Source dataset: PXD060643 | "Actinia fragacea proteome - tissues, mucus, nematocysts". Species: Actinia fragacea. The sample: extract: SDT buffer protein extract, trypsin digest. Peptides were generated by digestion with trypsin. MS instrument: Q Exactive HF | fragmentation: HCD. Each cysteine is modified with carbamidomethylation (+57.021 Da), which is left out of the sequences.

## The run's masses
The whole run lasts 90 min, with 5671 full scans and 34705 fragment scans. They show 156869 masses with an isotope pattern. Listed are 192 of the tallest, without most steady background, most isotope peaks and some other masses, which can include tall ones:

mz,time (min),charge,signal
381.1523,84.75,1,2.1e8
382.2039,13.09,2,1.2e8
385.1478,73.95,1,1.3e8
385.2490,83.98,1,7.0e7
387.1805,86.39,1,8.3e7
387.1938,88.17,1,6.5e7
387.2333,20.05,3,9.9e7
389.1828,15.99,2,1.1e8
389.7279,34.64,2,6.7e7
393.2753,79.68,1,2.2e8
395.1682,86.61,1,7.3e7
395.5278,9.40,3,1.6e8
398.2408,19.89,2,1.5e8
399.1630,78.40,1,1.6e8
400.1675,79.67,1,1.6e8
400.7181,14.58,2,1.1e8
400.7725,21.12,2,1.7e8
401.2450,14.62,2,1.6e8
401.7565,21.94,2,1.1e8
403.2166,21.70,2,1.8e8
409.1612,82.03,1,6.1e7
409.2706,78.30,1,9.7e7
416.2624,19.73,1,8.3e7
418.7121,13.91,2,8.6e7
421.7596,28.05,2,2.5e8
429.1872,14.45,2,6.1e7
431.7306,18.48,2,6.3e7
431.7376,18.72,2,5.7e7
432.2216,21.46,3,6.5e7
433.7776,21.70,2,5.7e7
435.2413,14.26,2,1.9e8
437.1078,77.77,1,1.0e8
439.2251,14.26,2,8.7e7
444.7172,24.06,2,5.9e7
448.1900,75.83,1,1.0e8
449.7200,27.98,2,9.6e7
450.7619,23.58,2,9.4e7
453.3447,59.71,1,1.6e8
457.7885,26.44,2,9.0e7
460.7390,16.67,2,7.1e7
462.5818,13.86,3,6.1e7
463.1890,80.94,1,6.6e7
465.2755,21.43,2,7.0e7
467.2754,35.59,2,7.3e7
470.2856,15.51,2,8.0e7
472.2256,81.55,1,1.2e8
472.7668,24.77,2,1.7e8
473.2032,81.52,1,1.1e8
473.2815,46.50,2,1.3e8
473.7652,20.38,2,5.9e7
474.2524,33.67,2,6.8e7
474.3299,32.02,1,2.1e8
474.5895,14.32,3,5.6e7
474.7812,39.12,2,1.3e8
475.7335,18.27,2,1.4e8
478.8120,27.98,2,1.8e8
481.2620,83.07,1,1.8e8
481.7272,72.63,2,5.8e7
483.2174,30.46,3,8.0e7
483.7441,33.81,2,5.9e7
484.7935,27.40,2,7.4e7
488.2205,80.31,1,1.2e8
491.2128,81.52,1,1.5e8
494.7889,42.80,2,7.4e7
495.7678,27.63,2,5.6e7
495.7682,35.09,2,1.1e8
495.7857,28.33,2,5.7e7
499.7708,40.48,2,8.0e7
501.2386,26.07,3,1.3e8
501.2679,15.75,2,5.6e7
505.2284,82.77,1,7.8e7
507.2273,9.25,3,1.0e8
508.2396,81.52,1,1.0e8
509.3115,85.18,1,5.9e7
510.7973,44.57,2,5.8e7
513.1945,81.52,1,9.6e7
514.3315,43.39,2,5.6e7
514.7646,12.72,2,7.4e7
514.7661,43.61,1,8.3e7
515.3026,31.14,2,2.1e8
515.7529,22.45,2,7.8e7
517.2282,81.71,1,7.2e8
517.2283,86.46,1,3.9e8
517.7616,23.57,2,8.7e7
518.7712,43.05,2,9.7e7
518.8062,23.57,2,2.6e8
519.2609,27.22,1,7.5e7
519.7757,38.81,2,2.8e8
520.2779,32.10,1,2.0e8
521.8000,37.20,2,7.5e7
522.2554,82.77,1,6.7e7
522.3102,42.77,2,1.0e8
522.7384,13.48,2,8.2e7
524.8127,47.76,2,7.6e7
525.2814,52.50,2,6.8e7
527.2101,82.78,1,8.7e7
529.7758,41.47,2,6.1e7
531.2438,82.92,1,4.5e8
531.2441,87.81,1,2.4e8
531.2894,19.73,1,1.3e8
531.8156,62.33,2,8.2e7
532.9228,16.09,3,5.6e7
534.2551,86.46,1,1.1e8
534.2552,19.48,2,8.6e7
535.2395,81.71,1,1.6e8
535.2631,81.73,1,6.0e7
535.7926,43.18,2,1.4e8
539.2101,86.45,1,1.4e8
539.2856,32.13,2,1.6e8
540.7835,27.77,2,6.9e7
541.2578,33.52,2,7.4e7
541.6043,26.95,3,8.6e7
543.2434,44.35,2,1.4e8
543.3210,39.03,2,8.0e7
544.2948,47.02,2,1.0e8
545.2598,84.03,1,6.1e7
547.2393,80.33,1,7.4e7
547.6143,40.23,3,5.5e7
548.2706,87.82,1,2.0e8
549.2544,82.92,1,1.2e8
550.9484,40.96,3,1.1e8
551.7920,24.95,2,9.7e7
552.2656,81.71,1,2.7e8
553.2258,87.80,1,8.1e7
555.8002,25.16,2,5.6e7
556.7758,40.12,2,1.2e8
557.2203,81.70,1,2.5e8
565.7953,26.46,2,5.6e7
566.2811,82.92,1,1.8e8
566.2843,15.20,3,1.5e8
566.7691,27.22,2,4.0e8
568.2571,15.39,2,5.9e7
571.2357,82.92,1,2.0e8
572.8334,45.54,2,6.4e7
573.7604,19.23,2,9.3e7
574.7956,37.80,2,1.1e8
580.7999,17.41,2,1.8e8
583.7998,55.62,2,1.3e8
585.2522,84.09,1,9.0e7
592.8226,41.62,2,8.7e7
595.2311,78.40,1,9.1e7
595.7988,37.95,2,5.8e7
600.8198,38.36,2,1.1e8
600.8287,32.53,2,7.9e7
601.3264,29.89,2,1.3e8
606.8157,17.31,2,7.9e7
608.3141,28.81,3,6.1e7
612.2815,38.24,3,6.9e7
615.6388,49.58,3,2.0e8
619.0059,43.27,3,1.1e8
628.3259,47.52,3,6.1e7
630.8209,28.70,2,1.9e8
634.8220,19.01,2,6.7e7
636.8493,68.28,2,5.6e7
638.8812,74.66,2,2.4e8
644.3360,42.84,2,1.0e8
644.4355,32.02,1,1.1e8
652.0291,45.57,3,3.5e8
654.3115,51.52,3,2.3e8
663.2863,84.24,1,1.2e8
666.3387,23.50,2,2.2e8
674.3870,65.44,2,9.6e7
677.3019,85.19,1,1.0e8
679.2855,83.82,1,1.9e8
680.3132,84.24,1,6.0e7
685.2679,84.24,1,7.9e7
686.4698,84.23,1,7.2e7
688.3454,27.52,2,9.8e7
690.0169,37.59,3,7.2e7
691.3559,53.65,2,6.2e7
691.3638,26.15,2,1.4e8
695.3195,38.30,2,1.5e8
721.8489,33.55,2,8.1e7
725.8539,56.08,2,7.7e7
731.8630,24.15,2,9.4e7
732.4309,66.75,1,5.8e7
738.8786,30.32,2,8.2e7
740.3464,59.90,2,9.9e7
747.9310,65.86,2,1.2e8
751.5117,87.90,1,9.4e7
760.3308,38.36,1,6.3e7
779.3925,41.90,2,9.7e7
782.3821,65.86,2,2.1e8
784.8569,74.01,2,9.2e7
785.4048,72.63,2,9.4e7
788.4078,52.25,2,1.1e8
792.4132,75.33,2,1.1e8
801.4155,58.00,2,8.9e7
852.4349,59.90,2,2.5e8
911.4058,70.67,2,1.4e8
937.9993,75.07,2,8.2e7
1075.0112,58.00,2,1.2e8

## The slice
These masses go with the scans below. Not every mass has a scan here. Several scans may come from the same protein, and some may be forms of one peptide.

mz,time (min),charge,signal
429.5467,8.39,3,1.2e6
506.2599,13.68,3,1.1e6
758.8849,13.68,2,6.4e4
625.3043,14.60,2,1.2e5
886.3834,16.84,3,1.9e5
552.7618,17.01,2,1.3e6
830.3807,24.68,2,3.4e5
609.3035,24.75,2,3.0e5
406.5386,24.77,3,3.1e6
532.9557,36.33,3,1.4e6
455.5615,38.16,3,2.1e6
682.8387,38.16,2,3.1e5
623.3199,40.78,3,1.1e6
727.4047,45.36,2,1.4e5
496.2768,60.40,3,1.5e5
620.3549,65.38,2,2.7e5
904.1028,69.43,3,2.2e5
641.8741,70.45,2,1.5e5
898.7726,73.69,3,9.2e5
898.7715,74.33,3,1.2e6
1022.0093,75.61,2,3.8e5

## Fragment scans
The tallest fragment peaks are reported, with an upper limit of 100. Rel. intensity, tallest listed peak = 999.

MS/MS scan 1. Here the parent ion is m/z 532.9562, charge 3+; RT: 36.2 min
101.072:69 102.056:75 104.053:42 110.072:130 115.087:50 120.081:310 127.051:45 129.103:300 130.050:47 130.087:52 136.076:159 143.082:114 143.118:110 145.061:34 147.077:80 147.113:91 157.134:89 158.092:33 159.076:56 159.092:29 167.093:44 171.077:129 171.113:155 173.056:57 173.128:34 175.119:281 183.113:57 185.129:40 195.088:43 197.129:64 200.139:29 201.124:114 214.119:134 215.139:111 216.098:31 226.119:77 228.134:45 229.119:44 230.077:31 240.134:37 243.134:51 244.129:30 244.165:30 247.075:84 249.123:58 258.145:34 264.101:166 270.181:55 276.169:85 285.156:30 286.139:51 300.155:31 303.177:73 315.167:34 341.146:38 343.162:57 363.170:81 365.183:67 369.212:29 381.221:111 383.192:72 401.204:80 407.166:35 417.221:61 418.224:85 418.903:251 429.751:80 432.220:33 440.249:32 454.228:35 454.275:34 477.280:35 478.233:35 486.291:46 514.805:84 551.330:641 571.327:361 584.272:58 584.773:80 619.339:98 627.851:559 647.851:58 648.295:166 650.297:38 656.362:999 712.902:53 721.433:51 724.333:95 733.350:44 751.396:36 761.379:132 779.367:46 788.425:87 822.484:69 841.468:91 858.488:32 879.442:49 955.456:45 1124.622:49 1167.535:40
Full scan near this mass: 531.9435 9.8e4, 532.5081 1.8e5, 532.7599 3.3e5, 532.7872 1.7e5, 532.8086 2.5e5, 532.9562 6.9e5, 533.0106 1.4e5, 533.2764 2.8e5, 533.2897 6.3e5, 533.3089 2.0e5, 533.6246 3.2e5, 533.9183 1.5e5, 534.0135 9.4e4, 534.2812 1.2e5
Best candidate: GDIGP[Oxidation]P[Oxidation]GLP[Oxidation]GRPFIR [65%]; alternatively GDIGP[Oxidation]P[Oxidation]GLPGRP[Oxidation]FIR [10%]
Annotation, assuming the first:
ion	m/z
Imm-F	120.08
a2+	145.06
y1-NH3+	158.09
b2+	173.06
y1+	175.12
a3+	258.15
b3+	286.14
a4+	315.17
int GP[Oxidation]P[Oxidation]G	341.15
b4+	343.16
y7++	429.75
int P[Oxidation]GLP[Oxidation]G	454.23
y8++	486.29
y9++	514.81
y10++	571.33
y11-NH3++	619.34
y11++	627.85
y12-NH3++	647.85
y12++	656.36
y13++	712.90
y7-NH3+	841.47
y7+	858.49
y10-NH3+	1124.62

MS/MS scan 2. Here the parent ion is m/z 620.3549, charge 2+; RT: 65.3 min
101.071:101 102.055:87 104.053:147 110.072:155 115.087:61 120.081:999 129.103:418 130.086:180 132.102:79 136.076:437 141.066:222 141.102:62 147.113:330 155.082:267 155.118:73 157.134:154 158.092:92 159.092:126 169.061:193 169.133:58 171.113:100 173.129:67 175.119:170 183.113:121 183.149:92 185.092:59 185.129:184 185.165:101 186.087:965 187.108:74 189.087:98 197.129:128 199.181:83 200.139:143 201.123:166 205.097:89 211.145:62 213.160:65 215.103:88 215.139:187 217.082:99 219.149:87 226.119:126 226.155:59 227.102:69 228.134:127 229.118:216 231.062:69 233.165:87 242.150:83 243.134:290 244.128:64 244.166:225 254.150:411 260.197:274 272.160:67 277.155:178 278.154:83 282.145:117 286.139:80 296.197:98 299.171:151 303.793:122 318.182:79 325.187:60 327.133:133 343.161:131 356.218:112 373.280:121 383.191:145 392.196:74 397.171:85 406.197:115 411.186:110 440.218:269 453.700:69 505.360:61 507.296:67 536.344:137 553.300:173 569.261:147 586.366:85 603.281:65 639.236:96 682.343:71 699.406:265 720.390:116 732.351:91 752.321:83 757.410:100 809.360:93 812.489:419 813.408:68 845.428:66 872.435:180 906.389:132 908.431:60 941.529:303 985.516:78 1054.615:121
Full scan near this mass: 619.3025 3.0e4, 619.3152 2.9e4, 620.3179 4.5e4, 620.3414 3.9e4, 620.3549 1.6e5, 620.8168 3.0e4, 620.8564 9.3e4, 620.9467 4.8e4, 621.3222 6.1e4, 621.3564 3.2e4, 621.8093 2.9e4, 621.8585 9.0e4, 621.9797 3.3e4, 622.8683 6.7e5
Best candidate: ANLELYYILK [99%]
Annotation:
ion	m/z
Imm-E	102.06
y1-H2O+	129.10
y1-NH3+	130.09
Imm-Y	136.08
y1+	147.11
a2+	158.09
b2-NH3+	169.06
b2+	186.09
y2+	260.20
b3-NH3+	282.15
b3+	299.17
int LEL	356.22
y3+	373.28
int ELY	406.20
b4-NH3+	411.19
int LYY	440.22
y4+	536.34
int LYYI	553.30
int ELYY	569.26
y5+	699.41
y6+	812.49
y7+	941.53
y8+	1054.62

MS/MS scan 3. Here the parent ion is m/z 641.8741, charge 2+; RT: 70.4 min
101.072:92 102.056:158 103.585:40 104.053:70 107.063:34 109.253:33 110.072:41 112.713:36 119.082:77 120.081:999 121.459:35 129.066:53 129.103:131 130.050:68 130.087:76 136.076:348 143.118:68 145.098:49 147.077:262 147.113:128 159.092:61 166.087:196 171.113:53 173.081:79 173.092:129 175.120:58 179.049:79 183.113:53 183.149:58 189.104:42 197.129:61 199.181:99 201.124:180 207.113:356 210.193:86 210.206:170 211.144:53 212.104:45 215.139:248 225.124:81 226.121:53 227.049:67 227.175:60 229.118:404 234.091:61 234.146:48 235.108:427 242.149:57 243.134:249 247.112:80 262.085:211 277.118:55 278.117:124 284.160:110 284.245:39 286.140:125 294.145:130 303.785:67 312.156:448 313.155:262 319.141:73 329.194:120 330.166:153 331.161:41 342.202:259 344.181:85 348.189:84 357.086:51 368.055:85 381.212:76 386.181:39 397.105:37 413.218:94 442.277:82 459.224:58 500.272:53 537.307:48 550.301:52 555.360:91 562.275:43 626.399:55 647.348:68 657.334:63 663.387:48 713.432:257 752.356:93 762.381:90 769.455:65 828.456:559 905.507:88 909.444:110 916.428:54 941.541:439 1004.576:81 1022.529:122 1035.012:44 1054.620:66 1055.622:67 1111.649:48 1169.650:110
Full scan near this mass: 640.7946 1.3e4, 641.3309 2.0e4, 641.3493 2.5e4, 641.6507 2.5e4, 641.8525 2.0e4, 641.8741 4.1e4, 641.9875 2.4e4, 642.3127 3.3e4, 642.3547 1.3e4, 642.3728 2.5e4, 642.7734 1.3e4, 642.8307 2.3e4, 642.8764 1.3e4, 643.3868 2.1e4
Best candidate: IDILDSALLRPG [99%]
Annotation:
ion	m/z
y2+	173.09
a2+	201.12
b2+	229.12
y3+	329.19
b3+	342.20
y4+	442.28
y5+	555.36
y6+	626.40
y7+	713.43
y8+	828.46
y9+	941.54
y10+	1054.62
y10+ isotope	1055.62
y11+	1169.65

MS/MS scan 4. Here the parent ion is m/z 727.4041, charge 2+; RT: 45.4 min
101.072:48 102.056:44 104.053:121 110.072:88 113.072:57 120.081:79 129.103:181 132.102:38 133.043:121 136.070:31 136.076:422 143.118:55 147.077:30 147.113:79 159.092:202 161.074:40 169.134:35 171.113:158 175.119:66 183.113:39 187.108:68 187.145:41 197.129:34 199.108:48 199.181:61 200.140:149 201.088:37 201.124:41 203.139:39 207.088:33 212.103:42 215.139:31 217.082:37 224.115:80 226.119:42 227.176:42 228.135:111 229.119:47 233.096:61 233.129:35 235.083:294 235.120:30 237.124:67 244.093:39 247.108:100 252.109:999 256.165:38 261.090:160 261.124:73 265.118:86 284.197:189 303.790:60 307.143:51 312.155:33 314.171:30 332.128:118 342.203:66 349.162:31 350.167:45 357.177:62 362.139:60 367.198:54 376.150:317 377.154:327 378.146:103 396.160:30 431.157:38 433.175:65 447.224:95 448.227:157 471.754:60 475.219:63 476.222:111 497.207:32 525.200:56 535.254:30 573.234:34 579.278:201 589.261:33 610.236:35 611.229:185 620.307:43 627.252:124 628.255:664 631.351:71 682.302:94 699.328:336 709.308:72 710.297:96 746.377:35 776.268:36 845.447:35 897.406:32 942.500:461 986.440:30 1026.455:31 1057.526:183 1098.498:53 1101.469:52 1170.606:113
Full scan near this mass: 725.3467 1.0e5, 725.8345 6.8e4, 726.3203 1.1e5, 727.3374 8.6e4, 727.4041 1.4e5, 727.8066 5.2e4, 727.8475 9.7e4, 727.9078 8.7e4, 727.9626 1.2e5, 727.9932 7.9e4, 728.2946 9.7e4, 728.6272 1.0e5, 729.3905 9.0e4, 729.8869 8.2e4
Best candidate: AVIIDPVDTQVQR [90%]
Annotation:
ion	m/z
Imm-Q	101.07
a2+	143.12
b2+	171.11
y1+	175.12
b3+	284.20
y8++	471.75
y5+	631.35
y6+	746.38
y7+	845.45
y8+	942.50
y9+	1057.53
y10+	1170.61

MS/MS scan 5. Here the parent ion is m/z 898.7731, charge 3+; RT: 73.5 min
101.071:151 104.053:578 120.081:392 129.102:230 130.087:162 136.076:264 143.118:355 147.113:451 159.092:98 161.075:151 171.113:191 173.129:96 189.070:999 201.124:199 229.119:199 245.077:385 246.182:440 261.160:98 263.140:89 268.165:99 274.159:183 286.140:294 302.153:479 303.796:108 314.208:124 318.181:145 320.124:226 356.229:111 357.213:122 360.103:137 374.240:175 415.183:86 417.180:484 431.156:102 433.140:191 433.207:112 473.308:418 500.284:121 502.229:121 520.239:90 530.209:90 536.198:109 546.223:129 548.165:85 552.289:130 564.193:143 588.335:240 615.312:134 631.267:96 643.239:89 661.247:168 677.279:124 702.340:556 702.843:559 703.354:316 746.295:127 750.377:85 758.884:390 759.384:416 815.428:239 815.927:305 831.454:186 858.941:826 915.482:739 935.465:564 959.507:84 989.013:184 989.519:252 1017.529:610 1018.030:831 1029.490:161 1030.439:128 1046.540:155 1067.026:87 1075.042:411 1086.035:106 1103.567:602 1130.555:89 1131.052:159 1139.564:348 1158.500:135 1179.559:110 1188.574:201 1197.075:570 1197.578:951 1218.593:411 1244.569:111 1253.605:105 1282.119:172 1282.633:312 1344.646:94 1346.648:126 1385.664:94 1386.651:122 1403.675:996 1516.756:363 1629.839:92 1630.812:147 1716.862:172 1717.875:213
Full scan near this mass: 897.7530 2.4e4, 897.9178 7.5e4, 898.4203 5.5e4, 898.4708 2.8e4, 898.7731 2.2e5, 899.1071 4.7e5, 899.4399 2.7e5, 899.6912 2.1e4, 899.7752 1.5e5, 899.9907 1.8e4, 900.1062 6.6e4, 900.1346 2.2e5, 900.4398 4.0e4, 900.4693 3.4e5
Best candidate: MGIDEDGFLSLLGQDGSQKDDVQVK [99%]
Annotation:
ion	m/z
Imm-Q	101.07
Imm-M	104.05
Imm-F	120.08
y1-H2O+	129.10
y1-NH3+	130.09
int GI-CO	143.12
y1+	147.11
a2+	161.08
int GI	171.11
int LS-CO	173.13
b2+	189.07
int LS	201.12
int ID	229.12
int DE	245.08
y2+	246.18
int FL	261.16
a3+	274.16
int GID	286.14
b3+	302.15
int LSL	314.21
int GFL	318.18
int DGF	320.12
y3-H2O+	356.23
y3-NH3+	357.21
int DED	360.10
y3+	374.24
int GIDE	415.18
b4+	417.18
int DGFL	433.21
y4+	473.31
b5+	546.22
y10++	552.29
y5+	588.34
b6-H2O+	643.24
b6+	661.25
y13++	702.34
y13++ isotope	702.84
y6+	703.35
y14-NH3++	750.38
y14++	758.88
y14++ isotope	759.38
y15++	815.43
y15++ isotope	815.93
y7+	831.45
y16++	858.94
y17++	915.48
y8+	959.51
y18++	989.01
y18++ isotope	989.52
y19++	1017.53
y19++ isotope	1018.03
y9+	1046.54
y20++	1075.04
y10+	1103.57
y21-H2O++	1130.56
y21-NH3++	1131.05
y21++	1139.56
y22-NH3++	1188.57
y22++	1197.08
y22++ isotope	1197.58
y11+	1218.59
y23++	1253.61
y24++	1282.12
y12+	1346.65
y13-H2O+	1385.66
y13-NH3+	1386.65
y13+	1403.68
y14+	1516.76
y15+	1629.84
y16+	1716.86
y16+ isotope	1717.88

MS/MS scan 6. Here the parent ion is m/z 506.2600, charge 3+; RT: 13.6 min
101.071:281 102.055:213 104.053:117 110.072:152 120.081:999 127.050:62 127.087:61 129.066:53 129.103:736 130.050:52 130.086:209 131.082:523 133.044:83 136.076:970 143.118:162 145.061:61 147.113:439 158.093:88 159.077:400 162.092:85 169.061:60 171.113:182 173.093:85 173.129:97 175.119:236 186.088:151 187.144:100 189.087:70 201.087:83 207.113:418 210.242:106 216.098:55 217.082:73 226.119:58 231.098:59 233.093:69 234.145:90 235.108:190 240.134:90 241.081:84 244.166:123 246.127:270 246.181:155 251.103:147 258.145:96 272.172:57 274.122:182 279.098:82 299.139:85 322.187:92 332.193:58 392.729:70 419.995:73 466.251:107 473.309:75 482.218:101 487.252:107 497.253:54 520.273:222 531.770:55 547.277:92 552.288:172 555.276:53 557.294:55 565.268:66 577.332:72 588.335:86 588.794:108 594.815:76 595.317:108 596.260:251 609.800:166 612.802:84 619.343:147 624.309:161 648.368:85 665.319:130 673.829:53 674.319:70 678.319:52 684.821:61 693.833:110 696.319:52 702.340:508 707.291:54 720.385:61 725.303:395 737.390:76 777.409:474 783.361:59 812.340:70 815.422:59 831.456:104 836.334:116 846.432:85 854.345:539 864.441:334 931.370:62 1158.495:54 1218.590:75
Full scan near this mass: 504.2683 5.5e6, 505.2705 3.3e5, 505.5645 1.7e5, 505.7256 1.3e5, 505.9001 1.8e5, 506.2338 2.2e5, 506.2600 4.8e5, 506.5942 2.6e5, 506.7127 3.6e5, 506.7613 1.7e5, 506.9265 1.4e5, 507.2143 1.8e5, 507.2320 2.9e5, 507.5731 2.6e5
Compared with scan 5, this peptide measures about 1177.54 Da lighter. Recurring here: that scan's y1+, y2+, y4+, y5+, y7+, y10++, y11+ and y13++.
Best candidate: LGQDGSQKDDVQVK [99%]
Annotation:
ion	m/z
Imm-Q	101.07
y1-H2O+	129.10
y1-NH3+	130.09
a2+	143.12
y1+	147.11
b2+	171.11
y2+	246.18
y4+	473.31
y10++	552.29
y5+	588.34
y11++	609.80
y12-NH3++	665.32
y12++	673.83
y13-NH3++	693.83
y13++	702.34
y7+	831.46
y11+	1218.59

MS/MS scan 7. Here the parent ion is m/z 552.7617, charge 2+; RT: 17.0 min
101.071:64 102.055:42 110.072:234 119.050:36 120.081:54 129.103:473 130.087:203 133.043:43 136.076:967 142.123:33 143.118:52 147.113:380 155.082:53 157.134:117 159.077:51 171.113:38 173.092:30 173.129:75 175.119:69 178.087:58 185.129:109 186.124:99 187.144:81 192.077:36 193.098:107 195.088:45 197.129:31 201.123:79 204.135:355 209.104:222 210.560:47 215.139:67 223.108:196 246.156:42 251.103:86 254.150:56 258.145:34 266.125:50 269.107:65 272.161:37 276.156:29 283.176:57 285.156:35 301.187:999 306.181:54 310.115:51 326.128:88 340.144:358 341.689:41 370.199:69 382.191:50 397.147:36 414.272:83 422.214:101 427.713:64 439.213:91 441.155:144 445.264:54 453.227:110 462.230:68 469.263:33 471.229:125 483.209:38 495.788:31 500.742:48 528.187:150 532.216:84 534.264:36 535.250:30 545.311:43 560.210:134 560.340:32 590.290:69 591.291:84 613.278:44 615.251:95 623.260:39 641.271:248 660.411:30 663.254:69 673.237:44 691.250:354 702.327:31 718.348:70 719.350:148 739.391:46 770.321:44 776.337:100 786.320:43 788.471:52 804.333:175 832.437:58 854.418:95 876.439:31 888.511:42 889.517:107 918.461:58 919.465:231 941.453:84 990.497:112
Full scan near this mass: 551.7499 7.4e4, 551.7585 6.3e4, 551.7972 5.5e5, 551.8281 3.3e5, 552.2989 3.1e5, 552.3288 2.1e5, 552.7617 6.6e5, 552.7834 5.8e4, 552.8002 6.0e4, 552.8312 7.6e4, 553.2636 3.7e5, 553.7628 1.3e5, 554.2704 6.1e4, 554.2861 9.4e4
Best candidate: YSDGHMIPGK [99%]
Annotation:
ion	m/z
Imm-H	110.07
y1-H2O+	129.10
y1-NH3+	130.09
Imm-Y	136.08
y1+	147.11
int PG	155.08
y2-H2O+	186.12
int GH	195.09
y2+	204.14
a2+	223.11
b2+	251.10
int HM	269.11
y3-H2O+	283.18
y3+	301.19
int DGH	310.12
int GHM	326.13
y6++	341.69
y7++	370.20
int HMI	382.19
int SDGH	397.15
y4+	414.27
y8++	427.71
int GHMI	439.21
int DGHM	441.16
y9++	471.23
a5+	532.22
y5+	545.31
b5+	560.21
a6+	663.25
b6-H2O+	673.24
b6+	691.25
y7+	739.39
a7+	776.34
b7-H2O+	786.32
b7+	804.33
y8+	854.42
y9+	941.45

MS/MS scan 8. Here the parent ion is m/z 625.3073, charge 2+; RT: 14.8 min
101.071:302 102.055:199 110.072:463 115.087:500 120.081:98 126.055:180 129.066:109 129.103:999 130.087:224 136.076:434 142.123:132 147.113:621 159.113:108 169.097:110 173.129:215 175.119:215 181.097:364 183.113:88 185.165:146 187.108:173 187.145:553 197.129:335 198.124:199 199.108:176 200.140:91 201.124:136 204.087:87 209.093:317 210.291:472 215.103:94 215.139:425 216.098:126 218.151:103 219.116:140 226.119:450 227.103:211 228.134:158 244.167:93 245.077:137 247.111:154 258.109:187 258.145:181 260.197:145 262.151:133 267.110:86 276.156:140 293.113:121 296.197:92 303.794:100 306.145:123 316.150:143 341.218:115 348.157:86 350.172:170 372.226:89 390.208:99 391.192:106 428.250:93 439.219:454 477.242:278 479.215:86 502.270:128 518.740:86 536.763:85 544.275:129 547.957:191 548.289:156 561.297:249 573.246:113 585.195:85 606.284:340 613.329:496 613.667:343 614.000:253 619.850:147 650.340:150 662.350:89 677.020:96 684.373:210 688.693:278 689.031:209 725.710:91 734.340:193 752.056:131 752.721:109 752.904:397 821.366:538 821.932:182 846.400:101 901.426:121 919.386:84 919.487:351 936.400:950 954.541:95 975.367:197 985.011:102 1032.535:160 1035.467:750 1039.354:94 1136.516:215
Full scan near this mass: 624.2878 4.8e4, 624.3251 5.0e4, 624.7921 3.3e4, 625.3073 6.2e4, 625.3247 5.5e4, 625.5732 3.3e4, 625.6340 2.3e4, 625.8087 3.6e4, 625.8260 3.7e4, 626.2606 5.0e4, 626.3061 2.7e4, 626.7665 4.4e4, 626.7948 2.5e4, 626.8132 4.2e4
Best candidate: LTVDSQESSQR [99%]
Annotation:
ion	m/z
Imm-Q	101.07
Imm-E	102.06
y1+	175.12
a2+	187.15
b2-H2O+	197.13
b2+	215.14
b3-H2O+	296.20
int TVD	316.15
y3+	390.21
y4+	477.24
y5+	606.28
y6+	734.34
y7+	821.37
y8+	936.40
y9+	1035.47
y10+	1136.52

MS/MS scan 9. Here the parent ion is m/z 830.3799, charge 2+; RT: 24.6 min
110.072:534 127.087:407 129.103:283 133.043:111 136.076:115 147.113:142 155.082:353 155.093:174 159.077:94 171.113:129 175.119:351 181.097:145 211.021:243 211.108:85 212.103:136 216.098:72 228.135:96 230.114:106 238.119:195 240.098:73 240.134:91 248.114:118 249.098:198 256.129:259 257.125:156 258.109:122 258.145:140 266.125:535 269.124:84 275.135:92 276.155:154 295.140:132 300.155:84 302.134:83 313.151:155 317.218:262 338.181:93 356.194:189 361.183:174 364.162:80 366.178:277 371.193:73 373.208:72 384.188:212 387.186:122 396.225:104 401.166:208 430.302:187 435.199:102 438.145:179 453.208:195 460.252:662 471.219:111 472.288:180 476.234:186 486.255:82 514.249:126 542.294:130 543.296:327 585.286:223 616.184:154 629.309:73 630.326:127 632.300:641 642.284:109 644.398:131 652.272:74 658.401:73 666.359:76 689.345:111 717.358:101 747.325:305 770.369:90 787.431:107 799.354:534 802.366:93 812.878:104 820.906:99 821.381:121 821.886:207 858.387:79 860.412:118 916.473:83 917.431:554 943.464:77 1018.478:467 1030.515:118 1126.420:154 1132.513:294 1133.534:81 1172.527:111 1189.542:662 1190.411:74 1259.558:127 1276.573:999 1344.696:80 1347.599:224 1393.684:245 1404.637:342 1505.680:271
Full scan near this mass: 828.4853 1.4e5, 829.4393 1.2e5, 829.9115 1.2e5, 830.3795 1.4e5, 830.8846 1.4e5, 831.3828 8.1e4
Best candidate: GPTGASGNTGLDGDVGER [90%]
Annotation:
ion	m/z
a2+	127.09
b2+	155.08
int TG	159.08
int GL	171.11
y1+	175.12
int TGA-H2O	212.10
int NT	216.10
a3+	228.14
int TGA	230.11
b3-H2O+	238.12
b3+	256.13
b4-H2O+	295.14
b4+	313.15
a5+	356.19
y3+	361.18
b5-H2O+	366.18
b5+	384.19
int TGLD	387.19
int LDGD	401.17
b6-H2O+	453.21
y4+	460.25
b6+	471.22
y6+	632.30
b8+	642.28
y7+	747.33
p-H2O++	821.38
p-H2O++ isotope	821.89
y8+	860.41
y9+	917.43
y10+	1018.48
y11+	1132.51
y12-NH3+	1172.53
y12+	1189.54
y13-NH3+	1259.56
y13+	1276.57
y15+	1404.64
y16+	1505.68

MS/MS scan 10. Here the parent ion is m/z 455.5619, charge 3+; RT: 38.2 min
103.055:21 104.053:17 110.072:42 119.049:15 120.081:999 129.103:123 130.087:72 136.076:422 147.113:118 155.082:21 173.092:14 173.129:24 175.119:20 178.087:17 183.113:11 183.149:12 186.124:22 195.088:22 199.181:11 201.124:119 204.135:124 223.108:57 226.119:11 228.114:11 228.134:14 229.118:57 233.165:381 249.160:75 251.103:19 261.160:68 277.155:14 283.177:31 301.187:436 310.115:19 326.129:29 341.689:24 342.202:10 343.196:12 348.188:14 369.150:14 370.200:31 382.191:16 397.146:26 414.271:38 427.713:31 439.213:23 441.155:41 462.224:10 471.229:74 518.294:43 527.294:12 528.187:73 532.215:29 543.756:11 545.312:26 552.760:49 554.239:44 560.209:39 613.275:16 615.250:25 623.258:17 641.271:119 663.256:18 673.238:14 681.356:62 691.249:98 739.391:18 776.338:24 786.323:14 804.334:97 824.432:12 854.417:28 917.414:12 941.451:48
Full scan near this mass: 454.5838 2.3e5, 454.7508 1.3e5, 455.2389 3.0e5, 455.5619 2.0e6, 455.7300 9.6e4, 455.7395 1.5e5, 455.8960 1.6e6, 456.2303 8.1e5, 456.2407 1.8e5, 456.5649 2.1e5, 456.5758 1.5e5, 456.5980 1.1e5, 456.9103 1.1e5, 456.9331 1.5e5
Compared with scan 7, this peptide measures about 260.16 Da heavier. Recurring here: scan 7's y5+, y6++, y7+, y7++, y8+, y8++, y9+ and y9++.
Best candidate: FLYSDGHMIPGK [99%]
Annotation:
ion	m/z
Imm-M	104.05
Imm-H	110.07
Imm-F	120.08
y1-H2O+	129.10
y1-NH3+	130.09
Imm-Y	136.08
y1+	147.11
int PG	155.08
y2-H2O+	186.12
int GH	195.09
y2+	204.14
int YS-CO	223.11
a2+	233.17
int LY-CO	249.16
int YS	251.10
b2+	261.16
int LY	277.16
y3-H2O+	283.18
y3+	301.19
int DGH	310.12
int GHM	326.13
y6++	341.69
y7++	370.20
int HMI	382.19
int SDGH	397.15
y4+	414.27
y8++	427.71
int GHMI	439.21
int DGHM	441.16
y9-H2O++	462.22
y9++	471.23
y10-H2O++	543.76
y5+	545.31
y10++	552.76
y7+	739.39
y8+	854.42
y9+	941.45

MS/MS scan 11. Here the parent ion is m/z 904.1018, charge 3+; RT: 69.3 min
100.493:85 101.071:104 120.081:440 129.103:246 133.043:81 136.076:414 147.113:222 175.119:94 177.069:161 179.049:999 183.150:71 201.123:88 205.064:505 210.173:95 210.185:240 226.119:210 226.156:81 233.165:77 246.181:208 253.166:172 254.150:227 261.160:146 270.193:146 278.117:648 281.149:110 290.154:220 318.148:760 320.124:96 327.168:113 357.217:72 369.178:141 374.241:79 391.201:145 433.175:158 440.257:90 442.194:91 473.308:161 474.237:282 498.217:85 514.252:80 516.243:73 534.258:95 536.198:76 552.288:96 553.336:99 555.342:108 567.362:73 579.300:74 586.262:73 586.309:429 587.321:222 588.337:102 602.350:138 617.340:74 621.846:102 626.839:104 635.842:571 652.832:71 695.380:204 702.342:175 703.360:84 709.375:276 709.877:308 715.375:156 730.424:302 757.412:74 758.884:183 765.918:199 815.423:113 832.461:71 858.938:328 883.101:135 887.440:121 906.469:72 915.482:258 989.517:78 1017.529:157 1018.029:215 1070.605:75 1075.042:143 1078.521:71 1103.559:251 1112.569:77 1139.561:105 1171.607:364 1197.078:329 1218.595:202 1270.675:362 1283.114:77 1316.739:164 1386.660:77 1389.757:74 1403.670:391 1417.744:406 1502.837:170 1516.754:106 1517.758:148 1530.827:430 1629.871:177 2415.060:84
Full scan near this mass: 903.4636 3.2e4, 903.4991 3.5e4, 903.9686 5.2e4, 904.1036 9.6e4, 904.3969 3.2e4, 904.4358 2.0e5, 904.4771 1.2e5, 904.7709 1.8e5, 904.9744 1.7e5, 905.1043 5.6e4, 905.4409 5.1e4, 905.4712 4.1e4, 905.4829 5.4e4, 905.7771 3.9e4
Relative to scan 5, the neutral mass is about 15.99 Da heavier. Recurring here: that scan's y14++, y15++, y16++, y17++, y19++, y20++, y21++ and y22++. Shifted by that mass: that scan's b3+ to 318.15, b4+ to 433.18.
Best candidate: M[Oxidation]GIDEDGFLSLLGQDGSQKDDVQVK [99%]
Annotation:
ion	m/z
Imm-Q	101.07
Imm-F	120.08
y1-H2O+	129.10
y1+	147.11
a2+	177.07
b2+	205.06
y2+	246.18
b3-CH4SO+	254.15
a3+	290.15
b3+	318.15
int DGF	320.12
y3-NH3+	357.22
b4-CH4SO+	369.18
y3+	374.24
b4+	433.18
y4+	473.31
b5-CH4SO+	498.22
y10++	552.29
y5+	588.34
y13++	702.34
y6+	703.36
y14++	758.88
y15++	815.42
y16++	858.94
y17-H2O++	906.47
y17++	915.48
y19++	1017.53
y19++ isotope	1018.03
y20++	1075.04
y10+	1103.56
y21++	1139.56
y22++	1197.08
y11+	1218.60
y13-NH3+	1386.66
y13+	1403.67
y14+	1516.75
y14+ isotope	1517.76

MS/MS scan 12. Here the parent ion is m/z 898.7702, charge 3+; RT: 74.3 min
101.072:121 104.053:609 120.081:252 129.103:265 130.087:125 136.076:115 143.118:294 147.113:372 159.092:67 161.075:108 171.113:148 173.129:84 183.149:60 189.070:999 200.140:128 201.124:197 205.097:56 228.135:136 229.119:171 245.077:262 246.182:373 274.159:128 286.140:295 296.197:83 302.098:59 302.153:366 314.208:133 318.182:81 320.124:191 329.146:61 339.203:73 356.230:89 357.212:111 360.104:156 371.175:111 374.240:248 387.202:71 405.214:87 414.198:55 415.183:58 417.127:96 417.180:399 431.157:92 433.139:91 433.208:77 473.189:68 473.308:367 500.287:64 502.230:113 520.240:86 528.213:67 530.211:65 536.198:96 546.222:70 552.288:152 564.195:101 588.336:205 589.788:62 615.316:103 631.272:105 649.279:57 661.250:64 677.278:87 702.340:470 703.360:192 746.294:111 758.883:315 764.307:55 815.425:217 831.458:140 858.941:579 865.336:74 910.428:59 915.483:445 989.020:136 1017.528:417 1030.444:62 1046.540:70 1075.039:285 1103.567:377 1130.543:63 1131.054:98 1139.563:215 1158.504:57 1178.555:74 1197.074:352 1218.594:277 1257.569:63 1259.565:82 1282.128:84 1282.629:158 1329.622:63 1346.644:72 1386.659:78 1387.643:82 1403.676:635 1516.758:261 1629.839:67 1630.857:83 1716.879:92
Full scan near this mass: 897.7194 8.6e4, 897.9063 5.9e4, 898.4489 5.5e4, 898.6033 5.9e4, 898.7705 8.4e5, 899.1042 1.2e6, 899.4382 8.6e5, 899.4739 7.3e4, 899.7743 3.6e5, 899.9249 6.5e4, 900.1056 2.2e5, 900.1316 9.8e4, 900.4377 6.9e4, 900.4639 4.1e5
The same precursor as scan 5. Shared peaks include that scan's y16++, y17++, y18++, y19++, y20++, y21++, y22++ and y24++.
Best candidate: MGIDEDGFLSLLGQDGSQKDDVQVK [99%]
Annotation:
ion	m/z
Imm-Q	101.07
Imm-M	104.05
Imm-F	120.08
y1-H2O+	129.10
y1-NH3+	130.09
int GI-CO	143.12
y1+	147.11
a2+	161.08
int GI	171.11
int LS-CO	173.13
b2+	189.07
int VQ-CO	200.14
int LS	201.12
int GF	205.10
int VQ	228.14
int ID	229.12
int DE	245.08
y2+	246.18
a3+	274.16
int GID	286.14
int LSL-H2O	296.20
int EDG	302.10
b3+	302.15
int LSL	314.21
int GFL	318.18
int DGF	320.12
y3-H2O+	356.23
y3-NH3+	357.21
int DED	360.10
y3+	374.24
int GFLS	405.21
int LGQD	414.20
int GIDE	415.18
int DEDG	417.13
b4+	417.18
int DGFL	433.21
int IDED	473.19
y4+	473.31
b5-H2O+	528.21
b5+	546.22
y10++	552.29
y5+	588.34
b6+	661.25
y13++	702.34
y6+	703.36
y14++	758.88
y15++	815.43
y7+	831.46
y16++	858.94
b8+	865.34
y17++	915.48
y18++	989.02
y19++	1017.53
y9+	1046.54
y20++	1075.04
y10+	1103.57
y21-NH3++	1131.05
y21++	1139.56
y22++	1197.07
y11+	1218.59
y24++	1282.13
y24++ isotope	1282.63
y12-NH3+	1329.62
y12+	1346.64
y13-NH3+	1386.66
y13+	1403.68
y14+	1516.76
y15+	1629.84
y16+	1716.88

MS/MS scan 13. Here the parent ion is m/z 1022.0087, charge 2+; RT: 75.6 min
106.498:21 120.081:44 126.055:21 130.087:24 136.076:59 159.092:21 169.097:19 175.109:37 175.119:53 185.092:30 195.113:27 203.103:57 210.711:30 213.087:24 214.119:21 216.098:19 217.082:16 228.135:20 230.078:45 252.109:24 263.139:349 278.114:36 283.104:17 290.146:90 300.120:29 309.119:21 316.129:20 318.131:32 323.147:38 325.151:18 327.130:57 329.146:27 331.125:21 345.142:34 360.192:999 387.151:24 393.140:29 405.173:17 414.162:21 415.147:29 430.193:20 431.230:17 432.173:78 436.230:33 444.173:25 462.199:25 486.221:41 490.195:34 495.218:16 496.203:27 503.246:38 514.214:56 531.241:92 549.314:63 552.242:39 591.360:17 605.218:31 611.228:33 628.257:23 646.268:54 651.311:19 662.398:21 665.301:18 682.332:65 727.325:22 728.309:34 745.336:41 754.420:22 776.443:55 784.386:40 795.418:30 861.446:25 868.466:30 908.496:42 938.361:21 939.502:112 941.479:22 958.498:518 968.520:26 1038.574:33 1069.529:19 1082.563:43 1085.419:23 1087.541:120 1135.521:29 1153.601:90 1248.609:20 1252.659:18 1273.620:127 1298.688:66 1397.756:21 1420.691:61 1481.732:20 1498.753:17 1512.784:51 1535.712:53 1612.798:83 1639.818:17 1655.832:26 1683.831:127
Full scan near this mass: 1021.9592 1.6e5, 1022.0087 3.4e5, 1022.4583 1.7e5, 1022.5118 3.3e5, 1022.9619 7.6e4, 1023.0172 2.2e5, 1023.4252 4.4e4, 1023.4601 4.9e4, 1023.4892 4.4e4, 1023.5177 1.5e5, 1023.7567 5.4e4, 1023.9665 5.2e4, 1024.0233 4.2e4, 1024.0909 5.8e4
Best candidate: TTDNVDVYNILLHNAPPF [99%]
Annotation:
ion	m/z
Imm-F	120.08
Imm-Y	136.08
int AP	169.10
a2+	175.11
b2-H2O+	185.09
int PP	195.11
b2+	203.10
int NV	214.12
int TD	217.08
int NI	228.14
int DN	230.08
int HN	252.11
y2+	263.14
int YN	278.11
b3-H2O+	300.12
b3+	318.13
int HNA	323.15
int DNV	329.15
int TDN	331.13
y3+	360.19
b4-H2O+	414.16
b4-NH3+	415.15
int TDNV	430.19
y4+	431.23
b4+	432.17
int LHNA	436.23
int DNVD	444.17
a5+	503.25
b5-NH3+	514.21
b5+	531.24
b6-H2O+	628.26
b6+	646.27
y6-NH3+	665.30
y6+	682.33
b7-H2O+	727.33
b7-NH3+	728.31
b7+	745.34
y7+	795.42
y8+	908.50
b10+	1135.52
b11+	1248.61
y11+	1298.69
y12+	1397.76
b13-NH3+	1481.73
b13+	1498.75
y13+	1512.78
b14+	1612.80
a15+	1655.83
b15+	1683.83

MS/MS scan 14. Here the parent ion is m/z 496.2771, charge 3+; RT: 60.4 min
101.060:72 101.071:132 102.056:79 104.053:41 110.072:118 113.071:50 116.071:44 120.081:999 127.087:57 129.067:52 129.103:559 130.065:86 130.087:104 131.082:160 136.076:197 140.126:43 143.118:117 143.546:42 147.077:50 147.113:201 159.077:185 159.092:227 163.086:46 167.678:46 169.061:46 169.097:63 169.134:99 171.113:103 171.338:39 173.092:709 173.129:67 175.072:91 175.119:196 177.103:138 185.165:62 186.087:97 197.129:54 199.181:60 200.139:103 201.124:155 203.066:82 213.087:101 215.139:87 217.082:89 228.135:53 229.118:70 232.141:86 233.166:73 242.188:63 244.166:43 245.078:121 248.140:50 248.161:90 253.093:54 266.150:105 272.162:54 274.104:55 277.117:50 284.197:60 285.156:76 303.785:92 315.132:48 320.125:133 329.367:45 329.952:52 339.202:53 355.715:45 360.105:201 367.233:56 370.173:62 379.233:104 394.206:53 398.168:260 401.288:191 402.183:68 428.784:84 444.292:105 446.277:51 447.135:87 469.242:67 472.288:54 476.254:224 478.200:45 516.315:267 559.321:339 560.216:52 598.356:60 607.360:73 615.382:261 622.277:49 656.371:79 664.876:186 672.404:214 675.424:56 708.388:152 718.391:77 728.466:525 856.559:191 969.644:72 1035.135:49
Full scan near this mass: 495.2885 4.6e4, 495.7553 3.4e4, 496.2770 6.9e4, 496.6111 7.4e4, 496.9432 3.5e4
Best candidate: ASDEDLKLVDLLR [99%]
Annotation:
ion	m/z
Imm-E	102.06
a2+	131.08
b2+	159.08
y1+	175.12
b3+	274.10
int DED	360.11
y3+	401.29
y7++	428.78
int SDED	447.14
y4+	516.32
y5-NH3+	598.36
y10++	607.36
y5+	615.38
y11++	664.88
y12++	708.39
y6+	728.47
y7+	856.56
y8+	969.64

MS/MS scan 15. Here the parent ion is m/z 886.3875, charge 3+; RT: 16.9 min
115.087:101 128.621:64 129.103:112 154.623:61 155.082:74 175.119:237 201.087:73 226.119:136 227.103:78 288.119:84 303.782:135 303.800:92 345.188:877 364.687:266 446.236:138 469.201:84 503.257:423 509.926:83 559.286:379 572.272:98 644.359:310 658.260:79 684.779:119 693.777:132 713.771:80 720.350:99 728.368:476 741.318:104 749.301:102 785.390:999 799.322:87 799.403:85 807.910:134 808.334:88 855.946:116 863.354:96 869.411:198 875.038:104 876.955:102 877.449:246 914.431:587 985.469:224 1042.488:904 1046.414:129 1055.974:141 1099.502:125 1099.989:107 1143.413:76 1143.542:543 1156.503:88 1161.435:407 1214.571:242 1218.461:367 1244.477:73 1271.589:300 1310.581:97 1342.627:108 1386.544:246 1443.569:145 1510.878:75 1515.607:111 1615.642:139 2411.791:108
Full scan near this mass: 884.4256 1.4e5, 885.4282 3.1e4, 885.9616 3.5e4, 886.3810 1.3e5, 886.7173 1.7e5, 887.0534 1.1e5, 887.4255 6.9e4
Best candidate: GDTGESGRDGNDGPAGATGPEGPQGTSGR [90%]
Annotation:
ion	m/z
int GP	155.08
y1+	175.12
int PQ	226.12
int PE	227.10
int TGE	288.12
y12++	572.27
b14++	658.26
b15-H2O++	684.78
b15++	693.78
b16-NH3++	713.77
y16++	720.35
b17-NH3++	749.30
b18-H2O++	799.32
b18++	808.33
y10+	985.47
y11+	1042.49
b11+	1046.41
y23++	1055.97
y24++	1099.50
b12-H2O+	1143.41
y12+	1143.54
b12+	1161.44
y13+	1214.57
b13+	1218.46
y14+	1271.59
y15+	1342.63
b15+	1386.54
b16+	1443.57
b18+	1615.64

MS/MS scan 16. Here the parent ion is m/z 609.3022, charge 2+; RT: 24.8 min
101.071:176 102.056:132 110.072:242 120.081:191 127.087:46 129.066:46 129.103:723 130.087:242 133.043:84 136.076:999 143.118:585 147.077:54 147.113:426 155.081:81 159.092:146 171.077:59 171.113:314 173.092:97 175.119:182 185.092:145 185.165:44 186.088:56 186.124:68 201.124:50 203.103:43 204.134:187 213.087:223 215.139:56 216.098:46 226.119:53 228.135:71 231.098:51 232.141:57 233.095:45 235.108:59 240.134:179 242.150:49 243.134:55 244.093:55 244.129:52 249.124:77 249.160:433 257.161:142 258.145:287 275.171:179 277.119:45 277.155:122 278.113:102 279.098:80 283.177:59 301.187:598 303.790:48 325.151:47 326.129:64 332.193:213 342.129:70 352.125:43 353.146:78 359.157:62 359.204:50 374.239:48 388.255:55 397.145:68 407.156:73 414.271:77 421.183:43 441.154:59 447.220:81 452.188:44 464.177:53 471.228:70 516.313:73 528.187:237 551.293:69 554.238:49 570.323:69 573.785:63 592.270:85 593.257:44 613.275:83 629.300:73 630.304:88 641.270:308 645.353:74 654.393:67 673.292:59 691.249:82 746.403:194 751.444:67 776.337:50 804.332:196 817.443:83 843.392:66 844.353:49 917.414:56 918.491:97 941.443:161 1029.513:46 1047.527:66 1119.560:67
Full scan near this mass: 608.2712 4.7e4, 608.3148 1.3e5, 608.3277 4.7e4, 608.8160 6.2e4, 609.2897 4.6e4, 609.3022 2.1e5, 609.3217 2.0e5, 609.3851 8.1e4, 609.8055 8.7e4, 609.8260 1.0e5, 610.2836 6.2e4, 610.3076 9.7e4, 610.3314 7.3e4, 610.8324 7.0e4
Relative to scan 7, this peptide measures about 113.08 Da heavier. The peaks in common include scan 7's y1+, y2+, y3+, y4+, y9+ and y9++. Moved by the same mass: that scan's b5+ to 673.29 (b6+ here), b6+ to 804.33 (b7+ here), b7+ to 917.41 (b8+ here).
Best candidate: LYSDGHMIPGK [99%]
Annotation:
ion	m/z
Imm-H	110.07
y1-H2O+	129.10
y1-NH3+	130.09
Imm-Y	136.08
y1+	147.11
y2-H2O+	186.12
y2+	204.13
a2+	249.16
b2+	277.16
y3-H2O+	283.18
y3+	301.19
int GHM	326.13
int SDGH	397.15
y4+	414.27
int DGHM	441.15
y9++	471.23
b6+	673.29
a7+	776.34
b7+	804.33
b8+	917.41
y9+	941.44

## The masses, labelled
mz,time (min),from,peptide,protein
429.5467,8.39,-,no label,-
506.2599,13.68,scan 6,LGQDGSQKDDVQVK,Eukaryotic translation initiation factor 5A (A0A6P8HHL6)
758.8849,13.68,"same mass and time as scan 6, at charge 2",LGQDGSQKDDVQVK,Eukaryotic translation initiation factor 5A (A0A6P8HHL6)
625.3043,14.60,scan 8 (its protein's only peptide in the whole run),LTVDSQESSQR,Proteasome activator complex subunit 4-like (A0A6P8IGK8) (rests on one peptide)
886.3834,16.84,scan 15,GDTGESGRDGNDGPAGATGPEGPQGTSGR,Collagen alpha-1(I) chain-like isoform X1 (A0A6P8IAA5)
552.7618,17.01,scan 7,YSDGHMIPGK,Natterin-4-like (A0A6P8IY19)
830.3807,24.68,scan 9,GPTGASGNTGLDGDVGER,Collagen alpha-1(I) chain-like isoform X1 (A0A6P8IAA5)
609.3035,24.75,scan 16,LYSDGHMIPGK,Natterin-4-like (A0A6P8IY19)
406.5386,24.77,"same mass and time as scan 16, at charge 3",LYSDGHMIPGK,Natterin-4-like (A0A6P8IY19)
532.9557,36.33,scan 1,GDIGP[Oxidation]P[Oxidation]GLP[Oxidation]GRPFIR (uncertain),"Collagen alpha-1(I) chain-like isoform X1 (A0A6P8IAA5), if the peptide is right"
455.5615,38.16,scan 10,FLYSDGHMIPGK,Natterin-4-like (A0A6P8IY19)
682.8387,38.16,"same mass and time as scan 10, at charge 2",FLYSDGHMIPGK,Natterin-4-like (A0A6P8IY19)
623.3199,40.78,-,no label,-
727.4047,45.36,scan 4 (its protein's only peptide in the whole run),AVIIDPVDTQVQR,"Persulfide dioxygenase ETHE1, mitochondrial (A0A6P8H1C3) (rests on one peptide)"
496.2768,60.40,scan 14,ASDEDLKLVDLLR,Sorting nexin (A0A6P8IHR3)
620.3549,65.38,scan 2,ANLELYYILK,Retinoid-inducible serine carboxypeptidase (A0A6P8I3Y2)
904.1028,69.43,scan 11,M[Oxidation]GIDEDGFLSLLGQDGSQKDDVQVK,Eukaryotic translation initiation factor 5A (A0A6P8HHL6)
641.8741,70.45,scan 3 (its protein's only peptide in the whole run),IDILDSALLRPG,26S proteasome regulatory subunit 8 (A0A6P8IJ01) (rests on one peptide)
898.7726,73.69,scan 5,MGIDEDGFLSLLGQDGSQKDDVQVK,Eukaryotic translation initiation factor 5A (A0A6P8HHL6)
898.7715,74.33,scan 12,MGIDEDGFLSLLGQDGSQKDDVQVK,Eukaryotic translation initiation factor 5A (A0A6P8HHL6)
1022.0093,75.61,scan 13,TTDNVDVYNILLHNAPPF,Retinoid-inducible serine carboxypeptidase (A0A6P8I3Y2)

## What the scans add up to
- Scans 2 and 13: 2 peptides of Retinoid-inducible serine carboxypeptidase (LOC116295736, A0A6P8I3Y2, Actinia tenebrosa). These scans cover residues 259-276 and 416-425 of its 448 residues.
- Scans 5, 6, 11 and 12: 2 peptides of Eukaryotic translation initiation factor 5A (LOC116291404, A0A6P8HHL6, Actinia tenebrosa). These scans cover residues 90-114 of its 154 residues.
- Scans 7, 10 and 16: 3 peptides of Natterin-4-like (LOC116306141, A0A6P8IY19, Actinia tenebrosa). These scans cover residues 132-143 of its 204 residues.
- Scans 9 and 15: 2 peptides of Collagen alpha-1(I) chain-like isoform X1 (LOC116299574, A0A6P8IAA5, Actinia tenebrosa). These scans cover residues 415-432 and 901-929 of its 1659 residues. Scan 1 may belong here too.